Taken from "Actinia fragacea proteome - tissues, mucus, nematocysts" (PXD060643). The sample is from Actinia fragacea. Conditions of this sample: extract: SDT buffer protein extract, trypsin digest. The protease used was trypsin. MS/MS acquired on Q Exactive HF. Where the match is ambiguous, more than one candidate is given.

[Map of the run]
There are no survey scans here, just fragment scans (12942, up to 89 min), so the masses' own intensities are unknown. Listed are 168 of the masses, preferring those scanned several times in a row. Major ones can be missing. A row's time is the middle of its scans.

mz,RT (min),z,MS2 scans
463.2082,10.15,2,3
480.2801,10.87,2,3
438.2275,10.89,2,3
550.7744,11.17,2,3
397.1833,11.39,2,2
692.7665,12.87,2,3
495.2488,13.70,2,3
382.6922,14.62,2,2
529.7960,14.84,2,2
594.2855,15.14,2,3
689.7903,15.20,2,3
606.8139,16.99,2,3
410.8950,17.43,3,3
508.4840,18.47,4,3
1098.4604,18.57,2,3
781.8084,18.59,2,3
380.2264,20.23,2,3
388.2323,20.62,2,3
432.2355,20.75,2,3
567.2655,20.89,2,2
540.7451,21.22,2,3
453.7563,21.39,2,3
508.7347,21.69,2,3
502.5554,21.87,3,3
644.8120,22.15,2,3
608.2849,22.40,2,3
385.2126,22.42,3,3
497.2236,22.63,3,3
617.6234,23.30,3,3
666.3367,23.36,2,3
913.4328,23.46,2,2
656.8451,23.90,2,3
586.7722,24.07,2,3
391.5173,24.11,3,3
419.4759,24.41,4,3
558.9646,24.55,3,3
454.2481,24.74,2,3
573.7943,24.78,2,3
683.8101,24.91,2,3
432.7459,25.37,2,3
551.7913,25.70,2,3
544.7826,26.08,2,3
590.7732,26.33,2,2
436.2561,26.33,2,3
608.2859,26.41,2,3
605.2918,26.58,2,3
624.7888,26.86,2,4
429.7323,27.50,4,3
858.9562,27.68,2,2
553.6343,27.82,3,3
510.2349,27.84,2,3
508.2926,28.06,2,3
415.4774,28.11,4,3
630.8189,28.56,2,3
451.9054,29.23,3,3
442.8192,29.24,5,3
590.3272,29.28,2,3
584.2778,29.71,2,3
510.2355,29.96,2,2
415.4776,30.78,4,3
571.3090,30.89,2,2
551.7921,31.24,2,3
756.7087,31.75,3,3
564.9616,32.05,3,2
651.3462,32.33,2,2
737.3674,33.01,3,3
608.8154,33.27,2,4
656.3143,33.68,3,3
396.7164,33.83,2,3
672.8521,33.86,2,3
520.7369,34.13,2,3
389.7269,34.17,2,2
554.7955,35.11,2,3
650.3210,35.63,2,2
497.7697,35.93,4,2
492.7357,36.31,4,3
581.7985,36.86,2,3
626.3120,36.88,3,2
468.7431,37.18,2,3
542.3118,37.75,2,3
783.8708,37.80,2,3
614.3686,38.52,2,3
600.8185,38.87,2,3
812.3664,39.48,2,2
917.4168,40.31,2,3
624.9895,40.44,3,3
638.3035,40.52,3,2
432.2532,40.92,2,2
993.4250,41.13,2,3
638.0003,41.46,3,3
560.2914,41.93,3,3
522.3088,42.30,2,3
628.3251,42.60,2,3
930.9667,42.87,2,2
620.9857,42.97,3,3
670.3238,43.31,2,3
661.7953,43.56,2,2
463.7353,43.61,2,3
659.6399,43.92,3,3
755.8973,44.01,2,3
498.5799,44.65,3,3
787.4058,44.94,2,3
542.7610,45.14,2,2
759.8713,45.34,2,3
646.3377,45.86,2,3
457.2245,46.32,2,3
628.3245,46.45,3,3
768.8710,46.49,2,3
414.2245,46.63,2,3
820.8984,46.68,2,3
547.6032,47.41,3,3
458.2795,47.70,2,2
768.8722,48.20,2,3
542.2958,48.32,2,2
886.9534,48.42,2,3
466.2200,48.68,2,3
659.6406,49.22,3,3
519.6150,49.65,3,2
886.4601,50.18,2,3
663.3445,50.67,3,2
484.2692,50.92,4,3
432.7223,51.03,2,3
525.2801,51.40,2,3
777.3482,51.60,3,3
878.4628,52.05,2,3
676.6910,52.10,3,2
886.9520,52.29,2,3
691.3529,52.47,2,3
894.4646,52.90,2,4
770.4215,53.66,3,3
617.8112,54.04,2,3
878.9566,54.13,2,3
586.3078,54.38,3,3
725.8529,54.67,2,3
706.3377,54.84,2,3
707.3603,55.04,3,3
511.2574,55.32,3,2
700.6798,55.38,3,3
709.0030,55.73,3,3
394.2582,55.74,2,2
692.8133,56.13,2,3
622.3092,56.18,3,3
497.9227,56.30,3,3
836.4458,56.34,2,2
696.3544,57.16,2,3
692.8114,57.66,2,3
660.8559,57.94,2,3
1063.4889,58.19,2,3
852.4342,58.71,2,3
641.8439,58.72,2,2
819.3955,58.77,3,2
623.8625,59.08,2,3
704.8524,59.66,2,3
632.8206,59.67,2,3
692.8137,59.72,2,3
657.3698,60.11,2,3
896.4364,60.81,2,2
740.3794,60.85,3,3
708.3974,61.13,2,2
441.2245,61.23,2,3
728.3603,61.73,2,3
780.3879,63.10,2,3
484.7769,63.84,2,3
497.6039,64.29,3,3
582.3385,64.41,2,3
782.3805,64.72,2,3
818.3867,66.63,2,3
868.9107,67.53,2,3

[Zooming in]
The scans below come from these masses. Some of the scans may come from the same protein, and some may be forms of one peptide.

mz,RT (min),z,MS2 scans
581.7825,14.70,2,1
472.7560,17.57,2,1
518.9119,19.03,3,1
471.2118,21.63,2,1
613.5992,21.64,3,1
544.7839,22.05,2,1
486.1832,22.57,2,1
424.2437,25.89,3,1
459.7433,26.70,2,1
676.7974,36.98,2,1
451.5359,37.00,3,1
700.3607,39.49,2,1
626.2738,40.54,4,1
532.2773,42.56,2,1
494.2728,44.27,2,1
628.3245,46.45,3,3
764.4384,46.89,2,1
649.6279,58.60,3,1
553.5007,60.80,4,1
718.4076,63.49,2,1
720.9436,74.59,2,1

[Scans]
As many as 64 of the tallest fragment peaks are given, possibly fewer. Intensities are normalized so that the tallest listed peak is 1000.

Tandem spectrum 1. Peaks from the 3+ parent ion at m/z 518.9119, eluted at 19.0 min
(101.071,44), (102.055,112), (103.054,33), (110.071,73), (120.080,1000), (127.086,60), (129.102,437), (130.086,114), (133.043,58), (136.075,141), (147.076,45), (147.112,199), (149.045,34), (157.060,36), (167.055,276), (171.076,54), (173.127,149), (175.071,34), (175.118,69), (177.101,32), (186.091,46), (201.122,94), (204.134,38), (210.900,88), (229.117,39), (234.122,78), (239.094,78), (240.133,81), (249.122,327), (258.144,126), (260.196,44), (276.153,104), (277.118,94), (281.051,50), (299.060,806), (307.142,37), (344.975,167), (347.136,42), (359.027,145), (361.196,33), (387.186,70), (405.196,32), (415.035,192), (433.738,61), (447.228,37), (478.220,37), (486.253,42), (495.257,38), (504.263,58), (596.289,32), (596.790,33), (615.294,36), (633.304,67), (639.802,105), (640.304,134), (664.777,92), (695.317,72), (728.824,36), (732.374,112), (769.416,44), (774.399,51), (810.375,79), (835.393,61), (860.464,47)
Suggested sequence: FESSDEKVEVEEK
Estimated probability: 99%
From: Titin-like (LOC116304391, A0A6P8ISM0, Actinia tenebrosa)
Fragment matches:
immonium E: 102.055
immonium F: 120.080
y1-H2O: 129.102
y1-NH3: 130.086
y1: 147.112
a2: 249.122
y2-H2O: 258.144
y2: 276.153
b2: 277.118
y3-H2O: 387.186
y3: 405.196
y4-H2O: 486.253
y8++: 495.257
y4: 504.263
y10++: 596.289
y10++ iso1: 596.790
y5-H2O: 615.294
y5: 633.304
y11++: 639.802
y11++ iso1: 640.304
y12-H2O++: 695.317
y6: 732.374
y7: 860.464

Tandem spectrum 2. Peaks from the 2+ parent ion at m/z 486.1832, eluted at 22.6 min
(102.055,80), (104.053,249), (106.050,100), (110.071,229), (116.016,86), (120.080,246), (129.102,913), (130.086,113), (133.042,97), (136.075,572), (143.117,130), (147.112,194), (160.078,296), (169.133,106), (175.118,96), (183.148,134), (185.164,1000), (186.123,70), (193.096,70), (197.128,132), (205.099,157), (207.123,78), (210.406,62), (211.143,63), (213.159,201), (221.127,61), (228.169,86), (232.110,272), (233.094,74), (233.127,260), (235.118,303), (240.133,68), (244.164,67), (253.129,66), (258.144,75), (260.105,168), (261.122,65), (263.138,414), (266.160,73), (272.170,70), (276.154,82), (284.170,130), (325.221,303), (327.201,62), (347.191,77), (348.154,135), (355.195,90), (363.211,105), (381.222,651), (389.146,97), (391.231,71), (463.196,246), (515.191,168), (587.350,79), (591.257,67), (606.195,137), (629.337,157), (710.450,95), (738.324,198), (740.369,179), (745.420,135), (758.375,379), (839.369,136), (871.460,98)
Suggested sequence: C[Carbamidomethyl]VEGC[Carbamidomethyl]PYS
Estimated probability: 40%
From: ZP domain-containing protein-like isoform X1 (LOC116301747, A0A6P8IIX6, Actinia tenebrosa), if the peptide is right
Fragment matches:
immonium E: 102.055
y1: 106.050
a1: 133.042
immonium Y: 136.075
a2: 232.110
b2: 260.105
y3-H2O: 348.154
b3: 389.146
b5: 606.195

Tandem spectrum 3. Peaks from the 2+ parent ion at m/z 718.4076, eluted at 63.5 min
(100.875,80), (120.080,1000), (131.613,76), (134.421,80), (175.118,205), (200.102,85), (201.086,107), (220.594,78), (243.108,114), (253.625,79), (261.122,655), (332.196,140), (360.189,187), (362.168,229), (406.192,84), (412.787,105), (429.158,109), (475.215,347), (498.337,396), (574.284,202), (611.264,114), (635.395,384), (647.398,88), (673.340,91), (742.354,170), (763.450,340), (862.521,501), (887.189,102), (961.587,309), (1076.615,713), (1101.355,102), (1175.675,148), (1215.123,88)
Suggested sequence: [Acetyl]-AFVDVVQHPIIR
Estimated probability: 99%
From: MOB-like protein phocein (LOC116298135, A0A6P8I4H8, Actinia tenebrosa)
Fragment matches:
immonium F: 120.080
y1: 175.118
b2-H2O: 243.108
b2: 261.122
a3: 332.196
b3: 360.189
int FVD: 362.168
b4: 475.215
y4: 498.337
b5: 574.284
y5: 635.395
y6: 763.450
y7: 862.521
y8: 961.587
y9: 1076.615
y10: 1175.675

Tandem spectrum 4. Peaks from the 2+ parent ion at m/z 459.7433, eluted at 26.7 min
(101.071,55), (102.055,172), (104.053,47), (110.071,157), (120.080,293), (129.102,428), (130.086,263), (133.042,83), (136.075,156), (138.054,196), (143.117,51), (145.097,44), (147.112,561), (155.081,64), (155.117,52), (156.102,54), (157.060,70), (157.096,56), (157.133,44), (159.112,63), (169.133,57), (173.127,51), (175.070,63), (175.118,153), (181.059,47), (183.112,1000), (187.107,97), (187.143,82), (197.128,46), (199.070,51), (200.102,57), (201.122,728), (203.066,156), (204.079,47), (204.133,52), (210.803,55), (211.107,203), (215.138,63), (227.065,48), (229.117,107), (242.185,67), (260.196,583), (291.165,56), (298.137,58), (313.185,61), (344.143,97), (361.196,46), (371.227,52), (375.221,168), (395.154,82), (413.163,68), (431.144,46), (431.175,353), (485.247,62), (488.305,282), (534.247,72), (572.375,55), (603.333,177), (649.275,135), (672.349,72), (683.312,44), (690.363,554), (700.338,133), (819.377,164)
Suggested sequence: EVSDLDIK
Estimated probability: 99%
From: Titin-like (LOC116304391, A0A6P8ISM0, Actinia tenebrosa)
Fragment matches:
a1: 102.055
y1-H2O: 129.102
y1-NH3: 130.086
y1: 147.112
int VS-CO: 159.112
int SD-CO: 175.070
int VS: 187.107
a2: 201.122
int SD: 203.066
b2-H2O: 211.107
b2: 229.117
y2-H2O: 242.185
y2: 260.196
b3-H2O: 298.137
int DLD: 344.143
y3: 375.221
b4-H2O: 413.163
b4: 431.175
y4: 488.305
y5: 603.333
y6-H2O: 672.349
y6: 690.363

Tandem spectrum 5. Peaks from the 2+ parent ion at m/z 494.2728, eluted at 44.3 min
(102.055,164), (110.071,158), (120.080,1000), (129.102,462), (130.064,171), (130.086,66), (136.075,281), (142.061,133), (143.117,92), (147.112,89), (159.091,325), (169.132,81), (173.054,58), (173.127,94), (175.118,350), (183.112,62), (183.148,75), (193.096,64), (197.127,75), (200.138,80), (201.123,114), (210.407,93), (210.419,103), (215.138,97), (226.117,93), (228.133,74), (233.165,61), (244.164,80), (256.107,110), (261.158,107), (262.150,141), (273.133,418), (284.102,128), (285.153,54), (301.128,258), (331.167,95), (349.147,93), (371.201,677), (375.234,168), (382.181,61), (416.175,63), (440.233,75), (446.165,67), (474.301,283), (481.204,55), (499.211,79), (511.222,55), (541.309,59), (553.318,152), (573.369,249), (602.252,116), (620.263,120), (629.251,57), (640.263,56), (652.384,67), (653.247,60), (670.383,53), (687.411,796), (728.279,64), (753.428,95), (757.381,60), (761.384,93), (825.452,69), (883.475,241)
Suggested sequence: NWNVVSLR
Estimated probability: 98%
From: UDP-glucose 4-epimerase (LOC116288782, A0A6P8H534, Actinia tenebrosa)
Fragment matches:
immonium W: 159.091
y1: 175.118
a2: 273.133
b2-NH3: 284.102
b2: 301.128
y3: 375.234
y4: 474.301
y5: 573.369
y6-NH3: 670.383
y6: 687.411

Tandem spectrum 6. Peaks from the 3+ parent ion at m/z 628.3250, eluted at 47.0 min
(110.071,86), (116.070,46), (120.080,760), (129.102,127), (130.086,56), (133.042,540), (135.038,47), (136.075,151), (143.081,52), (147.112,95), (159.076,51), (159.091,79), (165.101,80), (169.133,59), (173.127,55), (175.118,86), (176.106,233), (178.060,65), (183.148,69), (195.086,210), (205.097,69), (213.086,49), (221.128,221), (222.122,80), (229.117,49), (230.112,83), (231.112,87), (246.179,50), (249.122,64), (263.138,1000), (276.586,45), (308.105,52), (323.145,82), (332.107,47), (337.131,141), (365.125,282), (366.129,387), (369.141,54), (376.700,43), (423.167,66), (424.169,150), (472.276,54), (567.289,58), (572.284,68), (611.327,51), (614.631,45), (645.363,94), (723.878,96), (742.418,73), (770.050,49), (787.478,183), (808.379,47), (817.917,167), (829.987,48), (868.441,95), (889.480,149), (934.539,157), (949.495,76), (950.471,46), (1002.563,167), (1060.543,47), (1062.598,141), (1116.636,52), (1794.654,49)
Suggested sequence: no reliable match

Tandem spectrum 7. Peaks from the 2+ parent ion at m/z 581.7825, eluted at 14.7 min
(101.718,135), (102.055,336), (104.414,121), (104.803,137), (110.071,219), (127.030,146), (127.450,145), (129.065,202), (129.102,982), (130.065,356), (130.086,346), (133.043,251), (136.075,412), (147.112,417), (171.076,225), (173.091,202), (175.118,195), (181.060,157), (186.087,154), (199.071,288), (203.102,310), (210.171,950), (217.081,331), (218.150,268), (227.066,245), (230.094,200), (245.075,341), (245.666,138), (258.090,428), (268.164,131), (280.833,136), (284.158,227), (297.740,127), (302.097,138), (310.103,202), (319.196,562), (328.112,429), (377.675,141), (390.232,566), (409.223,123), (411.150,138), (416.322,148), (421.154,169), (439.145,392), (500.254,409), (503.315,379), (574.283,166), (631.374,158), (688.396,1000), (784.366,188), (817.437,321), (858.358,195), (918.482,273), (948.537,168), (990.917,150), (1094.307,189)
Suggested sequence: EDTEGQIATAK
Estimated probability: 99%
From: Ribose-phosphate pyrophosphokinase 4-like (LOC116308110, A0A6P8J9A0, Actinia tenebrosa)
Fragment matches:
a1: 102.055
y1-H2O: 129.102
y1-NH3: 130.086
y1: 147.112
a2: 217.081
y2: 218.150
b2-H2O: 227.066
b2: 245.075
y3: 319.196
b3-H2O: 328.112
y4: 390.232
y8++: 409.223
y5: 503.315
y6: 631.374
y7: 688.396
y8: 817.437
y9: 918.482

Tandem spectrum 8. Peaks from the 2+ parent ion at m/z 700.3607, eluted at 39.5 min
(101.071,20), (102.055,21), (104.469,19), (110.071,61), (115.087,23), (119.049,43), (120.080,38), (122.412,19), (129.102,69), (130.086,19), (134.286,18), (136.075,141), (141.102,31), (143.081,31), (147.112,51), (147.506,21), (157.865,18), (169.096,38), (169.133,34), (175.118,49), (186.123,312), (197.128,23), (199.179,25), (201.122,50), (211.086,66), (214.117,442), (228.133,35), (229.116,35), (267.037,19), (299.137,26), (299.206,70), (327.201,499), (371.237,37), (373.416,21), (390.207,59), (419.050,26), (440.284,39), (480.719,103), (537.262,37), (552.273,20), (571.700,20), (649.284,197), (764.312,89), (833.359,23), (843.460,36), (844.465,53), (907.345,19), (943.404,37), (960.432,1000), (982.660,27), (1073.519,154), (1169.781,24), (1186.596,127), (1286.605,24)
Suggested sequence: NVLLPVDGSDQSR
Estimated probability: 99%
From: Uncharacterized protein LOC116300486 (LOC116300486, A0A6P8IAN3, Actinia tenebrosa)
Fragment matches:
immonium Q: 101.071
int PV-CO: 169.133
y1: 175.118
a2: 186.123
int PV: 197.128
b2: 214.117
a3: 299.206
b3: 327.201
y3: 390.207
b4: 440.284
y9++: 480.719
y10++: 537.262
y6: 649.284
y7: 764.312
y9-NH3: 943.404
y9: 960.432
y10: 1073.519
y11: 1186.596

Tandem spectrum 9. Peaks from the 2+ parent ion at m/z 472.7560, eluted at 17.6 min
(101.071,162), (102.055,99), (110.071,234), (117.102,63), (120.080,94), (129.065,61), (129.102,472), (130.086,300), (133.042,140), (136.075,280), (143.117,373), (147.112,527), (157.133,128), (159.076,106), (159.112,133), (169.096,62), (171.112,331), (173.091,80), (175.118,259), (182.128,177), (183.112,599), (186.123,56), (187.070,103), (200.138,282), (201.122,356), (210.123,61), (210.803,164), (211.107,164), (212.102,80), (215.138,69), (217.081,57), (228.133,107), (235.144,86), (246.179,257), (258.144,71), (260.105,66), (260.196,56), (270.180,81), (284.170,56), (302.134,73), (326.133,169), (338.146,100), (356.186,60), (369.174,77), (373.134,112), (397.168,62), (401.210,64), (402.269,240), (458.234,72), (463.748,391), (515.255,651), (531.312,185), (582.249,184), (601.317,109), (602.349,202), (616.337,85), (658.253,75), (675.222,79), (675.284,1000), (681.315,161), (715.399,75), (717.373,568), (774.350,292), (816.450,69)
Suggested sequence: QVDAEGVVK
Estimated probability: 99%
From: A disintegrin and metalloproteinase with thrombospondin motifs 18-like (LOC116295494, A0A6P8HS17, Actinia tenebrosa)
Fragment matches:
a1: 101.071
immonium E: 102.055
y1-H2O: 129.102
y1-NH3: 130.086
y1: 147.112
a2: 200.138
b2-H2O: 210.123
b2-NH3: 211.107
b2: 228.133
y2: 246.179
b3-NH3: 326.133
int DAEG: 373.134
b4-NH3: 397.168
y4: 402.269
precursor-H2O++: 463.748
y5: 531.312
b6-H2O: 582.249
y6: 602.349
b7-H2O: 681.315
y7: 717.373
y8: 816.450

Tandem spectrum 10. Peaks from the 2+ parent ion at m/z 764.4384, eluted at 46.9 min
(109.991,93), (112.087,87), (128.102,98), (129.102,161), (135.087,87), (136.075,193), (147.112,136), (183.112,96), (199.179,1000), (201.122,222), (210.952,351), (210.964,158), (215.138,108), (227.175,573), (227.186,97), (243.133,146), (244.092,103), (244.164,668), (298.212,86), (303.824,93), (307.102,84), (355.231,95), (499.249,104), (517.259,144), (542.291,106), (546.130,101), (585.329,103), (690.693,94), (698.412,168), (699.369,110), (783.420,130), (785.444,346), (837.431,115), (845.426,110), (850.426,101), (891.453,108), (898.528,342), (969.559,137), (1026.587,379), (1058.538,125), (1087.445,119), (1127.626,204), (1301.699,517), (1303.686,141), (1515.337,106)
Suggested sequence: IISSTGALSLQNVPK
Estimated probability: 99%
From: Dihydrolipoyl dehydrogenase (LOC116287806, A0A6P8H1U8, Actinia tenebrosa)
Fragment matches:
y1-H2O: 129.102
y1: 147.112
int IS-H2O: 183.112
a2: 199.179
int IS: 201.122
b2: 227.175
y2: 244.164
y5: 585.329
y6: 698.412
y14-NH3++: 699.369
y7: 785.444
y8: 898.528
y9: 969.559
y10: 1026.587
y11: 1127.626
y13: 1301.699

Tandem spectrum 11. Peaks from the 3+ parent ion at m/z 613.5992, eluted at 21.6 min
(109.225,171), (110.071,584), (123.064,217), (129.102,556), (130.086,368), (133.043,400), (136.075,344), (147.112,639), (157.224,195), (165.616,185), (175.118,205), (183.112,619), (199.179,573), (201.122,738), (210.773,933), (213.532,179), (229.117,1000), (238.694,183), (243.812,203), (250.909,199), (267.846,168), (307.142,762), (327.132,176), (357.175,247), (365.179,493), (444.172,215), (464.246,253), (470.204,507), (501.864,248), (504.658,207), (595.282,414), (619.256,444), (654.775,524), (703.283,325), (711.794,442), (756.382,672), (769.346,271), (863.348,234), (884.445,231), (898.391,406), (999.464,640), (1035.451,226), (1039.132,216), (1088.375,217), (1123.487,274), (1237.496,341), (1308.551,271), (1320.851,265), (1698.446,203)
Suggested sequence: unassigned

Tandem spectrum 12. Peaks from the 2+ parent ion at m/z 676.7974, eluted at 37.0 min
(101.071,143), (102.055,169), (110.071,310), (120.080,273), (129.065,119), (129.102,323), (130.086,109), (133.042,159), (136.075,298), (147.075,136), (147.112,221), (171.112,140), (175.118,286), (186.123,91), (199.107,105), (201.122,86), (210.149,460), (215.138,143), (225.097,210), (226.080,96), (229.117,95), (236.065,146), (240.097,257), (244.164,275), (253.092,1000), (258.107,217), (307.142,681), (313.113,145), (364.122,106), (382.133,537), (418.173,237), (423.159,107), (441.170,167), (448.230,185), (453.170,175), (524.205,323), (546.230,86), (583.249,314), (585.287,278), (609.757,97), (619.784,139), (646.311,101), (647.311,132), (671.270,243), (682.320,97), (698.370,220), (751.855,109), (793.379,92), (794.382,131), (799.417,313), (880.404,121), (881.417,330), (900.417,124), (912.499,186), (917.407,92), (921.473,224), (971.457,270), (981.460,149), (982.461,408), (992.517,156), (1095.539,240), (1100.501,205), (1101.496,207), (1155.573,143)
Suggested sequence: DHEAAFVFEC[Carbamidomethyl]K
Estimated probability: 90%
From: ZP domain-containing protein-like isoform X1 (LOC116301747, A0A6P8IIX6, Actinia tenebrosa)
Fragment matches:
immonium E: 102.055
immonium H: 110.071
immonium F: 120.080
y1-H2O: 129.102
y1-NH3: 130.086
immonium C(cam): 133.042
y1: 147.112
a2: 225.097
b2: 253.092
y2: 307.142
b3-H2O: 364.122
b3: 382.133
y3-H2O: 418.173
b4: 453.170
b5: 524.205
y4: 583.249
b6: 671.270
y5: 682.320
y7: 900.417
b8: 917.407
y8: 971.457
y9: 1100.501
y9 iso1: 1101.496

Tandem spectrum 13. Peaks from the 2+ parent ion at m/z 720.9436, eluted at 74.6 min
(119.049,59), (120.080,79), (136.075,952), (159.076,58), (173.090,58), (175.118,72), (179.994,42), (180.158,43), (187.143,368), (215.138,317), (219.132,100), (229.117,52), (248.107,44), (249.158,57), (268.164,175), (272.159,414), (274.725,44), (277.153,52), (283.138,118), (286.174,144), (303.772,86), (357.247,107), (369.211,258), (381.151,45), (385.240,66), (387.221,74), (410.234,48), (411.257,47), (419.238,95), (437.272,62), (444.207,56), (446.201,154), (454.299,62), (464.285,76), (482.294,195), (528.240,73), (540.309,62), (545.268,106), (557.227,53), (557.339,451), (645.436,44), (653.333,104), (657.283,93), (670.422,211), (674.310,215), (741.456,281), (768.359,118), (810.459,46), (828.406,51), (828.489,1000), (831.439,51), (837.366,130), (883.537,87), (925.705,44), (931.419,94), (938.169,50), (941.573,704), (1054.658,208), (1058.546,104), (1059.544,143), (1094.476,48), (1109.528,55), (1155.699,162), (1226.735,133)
Suggested sequence: TLATLLSAIPLTAR
Estimated probability: 99%
From: Ribose-phosphate pyrophosphokinase 4-like (LOC116308110, A0A6P8J9A0, Actinia tenebrosa)
Fragment matches:
int SA: 159.076
int AT: 173.090
y1: 175.118
a2: 187.143
b2: 215.138
b3-H2O: 268.164
int LSA: 272.159
b3: 286.174
b4-H2O: 369.211
int LLSA: 385.240
b4: 387.221
b5-H2O: 482.294
y5-NH3: 540.309
y5: 557.339
y6: 670.422
y7: 741.456
y8: 828.489
y9: 941.573
y10: 1054.658
y11: 1155.699
y12: 1226.735
Probable co-eluting peptide: ADQAM[Oxidation]YEELYYDFSPFR, charge 3, m/z 720.98; its peaks: y3 419.238, y5 653.333, y6 768.359, y7 931.419

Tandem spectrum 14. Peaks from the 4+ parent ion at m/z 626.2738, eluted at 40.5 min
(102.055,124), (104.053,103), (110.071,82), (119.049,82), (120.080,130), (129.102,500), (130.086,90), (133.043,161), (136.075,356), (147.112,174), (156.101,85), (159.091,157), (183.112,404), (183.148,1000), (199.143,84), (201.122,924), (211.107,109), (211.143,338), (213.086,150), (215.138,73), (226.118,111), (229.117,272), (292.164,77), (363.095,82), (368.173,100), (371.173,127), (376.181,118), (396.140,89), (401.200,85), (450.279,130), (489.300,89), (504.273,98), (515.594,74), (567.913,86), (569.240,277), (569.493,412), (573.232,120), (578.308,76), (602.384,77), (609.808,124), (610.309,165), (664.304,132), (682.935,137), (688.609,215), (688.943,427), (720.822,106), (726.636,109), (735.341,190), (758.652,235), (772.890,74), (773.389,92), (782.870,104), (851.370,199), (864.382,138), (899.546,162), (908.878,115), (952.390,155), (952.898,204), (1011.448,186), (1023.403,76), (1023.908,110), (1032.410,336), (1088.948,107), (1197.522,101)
Suggested sequence: EVPIC[Carbamidomethyl]SNTC[Carbamidomethyl]DQWFEAC[Carbamidomethyl]KNDK picked at isotope +1
Estimated probability: 75%
Alternatives: EVPIC[Carbamidomethyl]SN[Deamidated]TC[Carbamidomethyl]DQWFEAC[Carbamidomethyl]KNDK (prob. 15%)
The extra dalton could be deamidation or an isotope peak.
From: Riboflavin-binding protein-like (LOC116308411, A0A6P8J4S3, Actinia tenebrosa)
Fragment matches under the best match:
a1: 102.055
immonium F: 120.080
y1-H2O: 129.102
y1-NH3: 130.086
immonium C(cam): 133.043
y1: 147.112
immonium W: 159.091
a2: 201.122
b2-H2O: 211.107
b2: 229.117
y6++: 368.173
int PIC[Carbamidomethyl]: 371.173
y3: 376.181
y4: 504.273
y5: 664.304
y6: 735.341
y7: 864.382
y8: 1011.448
y9: 1197.522

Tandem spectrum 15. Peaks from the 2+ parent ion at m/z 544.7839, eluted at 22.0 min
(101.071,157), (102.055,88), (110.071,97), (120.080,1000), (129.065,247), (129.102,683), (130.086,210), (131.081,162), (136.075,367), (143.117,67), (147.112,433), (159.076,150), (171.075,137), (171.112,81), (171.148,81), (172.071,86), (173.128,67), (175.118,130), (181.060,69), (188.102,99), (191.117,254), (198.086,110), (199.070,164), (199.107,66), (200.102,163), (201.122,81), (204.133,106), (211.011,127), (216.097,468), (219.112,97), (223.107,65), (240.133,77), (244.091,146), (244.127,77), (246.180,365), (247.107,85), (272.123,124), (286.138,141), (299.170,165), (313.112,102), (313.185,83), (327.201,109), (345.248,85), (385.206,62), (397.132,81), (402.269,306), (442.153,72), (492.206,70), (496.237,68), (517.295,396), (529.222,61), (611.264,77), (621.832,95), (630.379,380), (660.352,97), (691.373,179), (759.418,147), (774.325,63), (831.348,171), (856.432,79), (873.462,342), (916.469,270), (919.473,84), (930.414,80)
Suggested sequence: TNNEIDGVVK
Estimated probability: 99%
From: Dihydrolipoyl dehydrogenase (LOC116287806, A0A6P8H1U8, Actinia tenebrosa)
Fragment matches:
immonium E: 102.055
y1-H2O: 129.102
y1-NH3: 130.086
y1: 147.112
a2: 188.102
b2-H2O: 198.086
b2-NH3: 199.070
b2: 216.097
y2: 246.180
int DGV: 272.123
int IDG: 286.138
b3-NH3: 313.112
y3: 345.248
int IDGV: 385.206
y4: 402.269
b4-NH3: 442.153
y5: 517.295
y6: 630.379
y7: 759.418
y8-NH3: 856.432
y8: 873.462

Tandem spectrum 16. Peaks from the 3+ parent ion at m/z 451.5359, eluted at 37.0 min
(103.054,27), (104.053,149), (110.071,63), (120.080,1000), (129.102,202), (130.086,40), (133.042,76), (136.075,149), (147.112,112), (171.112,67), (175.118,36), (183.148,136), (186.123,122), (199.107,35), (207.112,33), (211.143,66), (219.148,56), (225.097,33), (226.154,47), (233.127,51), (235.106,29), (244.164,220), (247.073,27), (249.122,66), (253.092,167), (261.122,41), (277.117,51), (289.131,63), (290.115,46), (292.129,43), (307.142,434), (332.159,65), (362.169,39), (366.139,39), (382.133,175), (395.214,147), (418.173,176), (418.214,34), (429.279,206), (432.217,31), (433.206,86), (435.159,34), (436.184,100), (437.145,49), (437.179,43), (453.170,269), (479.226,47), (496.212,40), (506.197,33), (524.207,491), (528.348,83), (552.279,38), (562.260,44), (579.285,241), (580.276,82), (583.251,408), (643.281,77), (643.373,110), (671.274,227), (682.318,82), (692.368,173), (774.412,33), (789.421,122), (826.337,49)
Same neutral mass as scan 12, in a different charge state and at about the same time. Recurring here: that scan's b3, b4, b5, b6, y1, y2, y4 and y5.
Suggested sequence: DHEAAFVFEC[Carbamidomethyl]K
Estimated probability: 99%
From: ZP domain-containing protein-like isoform X1 (LOC116301747, A0A6P8IIX6, Actinia tenebrosa)
Fragment matches:
immonium H: 110.071
immonium F: 120.080
y1-H2O: 129.102
y1-NH3: 130.086
immonium C(cam): 133.042
y1: 147.112
a2: 225.097
int FE-CO: 249.122
b2: 253.092
int FE: 277.117
y2-H2O: 289.131
y2-NH3: 290.115
y4++: 292.129
y2: 307.142
b3: 382.133
y3-H2O: 418.173
b4-H2O: 435.159
y3: 436.184
int FEC[Carbamidomethyl]: 437.145
b4: 453.170
a5: 496.212
b5-H2O: 506.197
b5: 524.207
y4: 583.251
a6: 643.281
b6: 671.274
y5: 682.318

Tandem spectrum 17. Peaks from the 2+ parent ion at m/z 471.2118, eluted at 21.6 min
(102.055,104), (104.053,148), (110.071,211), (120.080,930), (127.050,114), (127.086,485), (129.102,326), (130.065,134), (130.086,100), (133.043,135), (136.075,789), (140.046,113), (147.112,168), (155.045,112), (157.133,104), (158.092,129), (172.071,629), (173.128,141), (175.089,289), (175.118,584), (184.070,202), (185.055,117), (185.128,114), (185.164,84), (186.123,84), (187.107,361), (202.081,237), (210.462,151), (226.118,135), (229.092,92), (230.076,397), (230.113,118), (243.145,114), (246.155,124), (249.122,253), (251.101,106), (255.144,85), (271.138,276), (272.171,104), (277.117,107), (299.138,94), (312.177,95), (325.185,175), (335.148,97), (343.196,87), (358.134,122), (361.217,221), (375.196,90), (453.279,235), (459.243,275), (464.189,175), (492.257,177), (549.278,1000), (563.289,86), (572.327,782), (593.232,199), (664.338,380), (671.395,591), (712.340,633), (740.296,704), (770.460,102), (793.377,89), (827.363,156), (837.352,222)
Suggested sequence: NDYGMSVR
Estimated probability: 99%
From: Cytochrome c oxidase subunit 5A, mitochondrial (LOC116286447, A0A6P8GZ86, Actinia tenebrosa)
Fragment matches:
immonium M: 104.053
immonium Y: 136.075
y1-NH3: 158.092
y1: 175.118
a2: 202.081
b2: 230.076
y3: 361.217
y4: 492.257
y5: 549.278
y6: 712.340
y7: 827.363

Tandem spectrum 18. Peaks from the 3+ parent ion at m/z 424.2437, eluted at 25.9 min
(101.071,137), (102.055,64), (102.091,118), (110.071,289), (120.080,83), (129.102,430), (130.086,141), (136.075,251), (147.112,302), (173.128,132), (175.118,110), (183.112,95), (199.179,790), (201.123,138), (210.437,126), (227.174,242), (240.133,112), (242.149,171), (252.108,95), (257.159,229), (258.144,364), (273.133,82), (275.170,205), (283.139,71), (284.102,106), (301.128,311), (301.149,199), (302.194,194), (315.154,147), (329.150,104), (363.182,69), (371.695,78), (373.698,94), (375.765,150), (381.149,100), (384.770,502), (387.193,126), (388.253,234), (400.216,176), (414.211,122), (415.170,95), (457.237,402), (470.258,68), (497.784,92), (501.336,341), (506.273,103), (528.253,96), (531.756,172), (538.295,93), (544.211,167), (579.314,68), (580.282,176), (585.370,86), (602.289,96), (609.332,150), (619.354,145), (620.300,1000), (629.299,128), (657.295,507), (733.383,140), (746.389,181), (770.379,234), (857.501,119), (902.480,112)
Suggested sequence: IYHNEILIQK
Estimated probability: 99%
From: ZP domain-containing protein-like isoform X1 (LOC116301747, A0A6P8IIX6, Actinia tenebrosa)
Fragment matches:
immonium Q: 101.071
immonium E: 102.055
immonium H: 110.071
y1-H2O: 129.102
y1-NH3: 130.086
immonium Y: 136.075
y1: 147.112
y2-H2O: 257.159
y2-NH3: 258.144
y2: 275.170
b5++: 329.150
int HNE: 381.149
y3: 388.253
b3: 414.211
int YHN: 415.170
int NEIL: 470.258
y8++: 497.784
y4: 501.336
b4: 528.253
int YHNE: 544.211
y9++: 579.314
a5: 629.299
b5: 657.295
b6: 770.379
y7: 857.501

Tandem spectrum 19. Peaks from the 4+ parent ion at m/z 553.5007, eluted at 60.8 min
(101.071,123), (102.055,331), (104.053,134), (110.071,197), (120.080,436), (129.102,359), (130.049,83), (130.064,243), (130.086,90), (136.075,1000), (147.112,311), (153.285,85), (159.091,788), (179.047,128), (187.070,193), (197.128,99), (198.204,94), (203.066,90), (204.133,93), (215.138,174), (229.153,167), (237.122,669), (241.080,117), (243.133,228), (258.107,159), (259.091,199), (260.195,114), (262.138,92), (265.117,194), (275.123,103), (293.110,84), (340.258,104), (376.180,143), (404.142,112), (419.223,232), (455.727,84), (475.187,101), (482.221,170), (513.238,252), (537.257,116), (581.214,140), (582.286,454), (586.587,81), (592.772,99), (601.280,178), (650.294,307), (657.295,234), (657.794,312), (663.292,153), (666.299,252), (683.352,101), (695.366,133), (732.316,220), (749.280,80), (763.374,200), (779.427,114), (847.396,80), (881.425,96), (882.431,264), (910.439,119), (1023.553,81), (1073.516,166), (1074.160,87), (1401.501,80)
Suggested sequence: TYSDNWLEEYFLHHNDK
Estimated probability: 99%
From: Riboflavin-binding protein-like (LOC116308411, A0A6P8J4S3, Actinia tenebrosa)
Fragment matches:
immonium E: 102.055
immonium H: 110.071
immonium F: 120.080
y1-H2O: 129.102
y1-NH3: 130.086
immonium Y: 136.075
y1: 147.112
immonium W: 159.091
int SD: 203.066
int LE-CO: 215.138
a2: 237.122
int EE-H2O: 241.080
int LE: 243.133
int EE: 259.091
y2: 262.138
b2: 265.117
int HH: 275.123
int EY: 293.110
y3: 376.180
y7++: 455.727
y4: 513.238
y8++: 537.257
b5: 581.214
y9-H2O++: 592.772
y5: 650.294
y10-H2O++: 657.295
y10-NH3++: 657.794
y10++: 666.299
b6-H2O: 749.280
y6: 763.374
y7: 910.439
y8: 1073.516

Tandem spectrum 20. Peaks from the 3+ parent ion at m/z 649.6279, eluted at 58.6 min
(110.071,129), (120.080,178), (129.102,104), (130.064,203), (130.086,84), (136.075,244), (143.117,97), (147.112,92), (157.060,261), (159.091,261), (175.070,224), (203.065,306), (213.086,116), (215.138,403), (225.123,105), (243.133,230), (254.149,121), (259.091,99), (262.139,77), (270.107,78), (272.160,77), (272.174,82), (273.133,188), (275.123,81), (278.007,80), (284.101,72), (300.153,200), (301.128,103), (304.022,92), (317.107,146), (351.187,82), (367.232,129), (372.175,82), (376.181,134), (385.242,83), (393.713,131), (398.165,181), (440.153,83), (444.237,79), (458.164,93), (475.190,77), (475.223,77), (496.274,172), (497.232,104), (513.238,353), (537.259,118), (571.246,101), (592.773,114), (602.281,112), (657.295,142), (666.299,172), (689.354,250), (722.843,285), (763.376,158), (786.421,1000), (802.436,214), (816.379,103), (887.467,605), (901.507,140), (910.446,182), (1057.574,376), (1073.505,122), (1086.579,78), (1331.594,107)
Against scan 19, the neutral mass is about 264.11 Da lighter. The peaks in common include that scan's y2, y3, y4, y6, y7, y8, y8++ and y10++. Shifted by that mass: scan 19's b5 to 317.107 (b3 here).
Suggested sequence: SDNWLEEYFLHHNDK
Estimated probability: 99%
From: Riboflavin-binding protein-like (LOC116308411, A0A6P8J4S3, Actinia tenebrosa)
Fragment matches:
immonium H: 110.071
immonium F: 120.080
y1-H2O: 129.102
y1-NH3: 130.086
immonium Y: 136.075
y1: 147.112
immonium W: 159.091
a2: 175.070
b2: 203.065
y2: 262.139
b3: 317.107
int LEE: 372.175
y3: 376.181
y4: 513.238
y8++: 537.259
y9-H2O++: 592.773
y10-H2O++: 657.295
y10++: 666.299
y11++: 722.843
y6: 763.376
y7: 910.446
y8: 1073.505
y10: 1331.594

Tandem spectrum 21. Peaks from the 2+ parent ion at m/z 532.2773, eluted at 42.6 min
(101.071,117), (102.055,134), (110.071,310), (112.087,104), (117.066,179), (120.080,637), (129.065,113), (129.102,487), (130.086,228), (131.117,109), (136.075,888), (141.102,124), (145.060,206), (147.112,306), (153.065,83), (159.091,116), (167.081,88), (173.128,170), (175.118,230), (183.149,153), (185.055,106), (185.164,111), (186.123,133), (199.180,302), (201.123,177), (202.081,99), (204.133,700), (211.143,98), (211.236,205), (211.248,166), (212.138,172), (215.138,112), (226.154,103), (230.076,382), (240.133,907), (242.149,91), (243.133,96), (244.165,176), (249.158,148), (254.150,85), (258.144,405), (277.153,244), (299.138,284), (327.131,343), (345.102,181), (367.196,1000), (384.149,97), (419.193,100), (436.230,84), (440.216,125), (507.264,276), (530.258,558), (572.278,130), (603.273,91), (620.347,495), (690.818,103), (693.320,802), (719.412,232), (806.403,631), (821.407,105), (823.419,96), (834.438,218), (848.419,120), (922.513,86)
Suggested sequence: GSLLYYYGK
Estimated probability: 99%
From: A disintegrin and metalloproteinase with thrombospondin motifs 18-like (LOC116295494, A0A6P8HS17, Actinia tenebrosa)
Fragment matches:
a2: 117.066
y1-H2O: 129.102
y1-NH3: 130.086
immonium Y: 136.075
b2: 145.060
y1: 147.112
int SL-CO: 173.128
y2-H2O: 186.123
int SL: 201.123
y2: 204.133
b3-H2O: 240.133
int LY-CO: 249.158
b3: 258.144
int LY: 277.153
int YY-CO: 299.138
int YY: 327.131
y3: 367.196
int LYY: 440.216
y4: 530.258
y5: 693.320
y6: 806.403

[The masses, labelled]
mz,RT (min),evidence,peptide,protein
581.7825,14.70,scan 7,EDTEGQIATAK,Ribose-phosphate pyrophosphokinase 4-like (A0A6P8J9A0)
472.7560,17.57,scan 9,QVDAEGVVK,A disintegrin and metalloproteinase with thrombospondin motifs 18-like (A0A6P8HS17)
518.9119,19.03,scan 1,FESSDEKVEVEEK,Titin-like (A0A6P8ISM0)
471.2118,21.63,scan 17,NDYGMSVR,"Cytochrome c oxidase subunit 5A, mitochondrial (A0A6P8GZ86)"
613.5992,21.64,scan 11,unassigned,-
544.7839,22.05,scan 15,TNNEIDGVVK,Dihydrolipoyl dehydrogenase (A0A6P8H1U8)
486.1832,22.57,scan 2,C[Carbamidomethyl]VEGC[Carbamidomethyl]PYS (only a guess),"ZP domain-containing protein-like isoform X1 (A0A6P8IIX6), if the peptide is right"
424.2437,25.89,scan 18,IYHNEILIQK,ZP domain-containing protein-like isoform X1 (A0A6P8IIX6)
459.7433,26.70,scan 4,EVSDLDIK,Titin-like (A0A6P8ISM0)
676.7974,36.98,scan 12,DHEAAFVFEC[Carbamidomethyl]K,ZP domain-containing protein-like isoform X1 (A0A6P8IIX6)
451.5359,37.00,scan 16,DHEAAFVFEC[Carbamidomethyl]K,ZP domain-containing protein-like isoform X1 (A0A6P8IIX6)
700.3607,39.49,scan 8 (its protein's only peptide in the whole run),NVLLPVDGSDQSR,Uncharacterized protein LOC116300486 (A0A6P8IAN3) (rests on one peptide)
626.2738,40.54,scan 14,EVPIC[Carbamidomethyl]SNTC[Carbamidomethyl]DQWFEAC[Carbamidomethyl]KNDK picked at isotope +1 (uncertain),Riboflavin-binding protein-like (A0A6P8J4S3)
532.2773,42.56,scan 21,GSLLYYYGK,A disintegrin and metalloproteinase with thrombospondin motifs 18-like (A0A6P8HS17)
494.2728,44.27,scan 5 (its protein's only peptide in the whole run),NWNVVSLR,UDP-glucose 4-epimerase (A0A6P8H534) (rests on one peptide)
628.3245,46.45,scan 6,unassigned,-
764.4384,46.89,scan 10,IISSTGALSLQNVPK,Dihydrolipoyl dehydrogenase (A0A6P8H1U8)
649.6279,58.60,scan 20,SDNWLEEYFLHHNDK,Riboflavin-binding protein-like (A0A6P8J4S3)
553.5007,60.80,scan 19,TYSDNWLEEYFLHHNDK,Riboflavin-binding protein-like (A0A6P8J4S3)
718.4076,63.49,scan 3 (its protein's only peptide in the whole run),[Acetyl]-AFVDVVQHPIIR,MOB-like protein phocein (A0A6P8I4H8) (rests on one peptide)
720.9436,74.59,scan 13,TLATLLSAIPLTAR,Ribose-phosphate pyrophosphokinase 4-like (A0A6P8J9A0)

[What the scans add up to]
- Scans 1 and 4: 2 peptides of Titin-like (LOC116304391, A0A6P8ISM0, Actinia tenebrosa). These scans cover residues 278-290 and 1195-1202 of its 1627 residues.
- Scans 7 and 13: 2 peptides of Ribose-phosphate pyrophosphokinase 4-like (LOC116308110, A0A6P8J9A0, Actinia tenebrosa). These scans cover residues 135-159 of its 346 residues.
- Scans 9 and 21: 2 peptides of A disintegrin and metalloproteinase with thrombospondin motifs 18-like (LOC116295494, A0A6P8HS17, Actinia tenebrosa). These scans cover residues 623-631 and 954-962 of its 1188 residues.
- Scans 10 and 15: 2 peptides of Dihydrolipoyl dehydrogenase (LOC116287806, A0A6P8H1U8, Actinia tenebrosa). These scans cover residues 202-216 and 433-442 of its 511 residues.
- Scans 12, 16 and 18: 2 peptides of ZP domain-containing protein-like isoform X1 (LOC116301747, A0A6P8IIX6, Actinia tenebrosa). These scans cover residues 392-401 and 415-425 of its 666 residues. Scan 2 may belong here too.
- Scans 14, 19 and 20: 3 peptides of Riboflavin-binding protein-like (LOC116308411, A0A6P8J4S3, Actinia tenebrosa). These scans cover residues 7-43 of its 102 residues.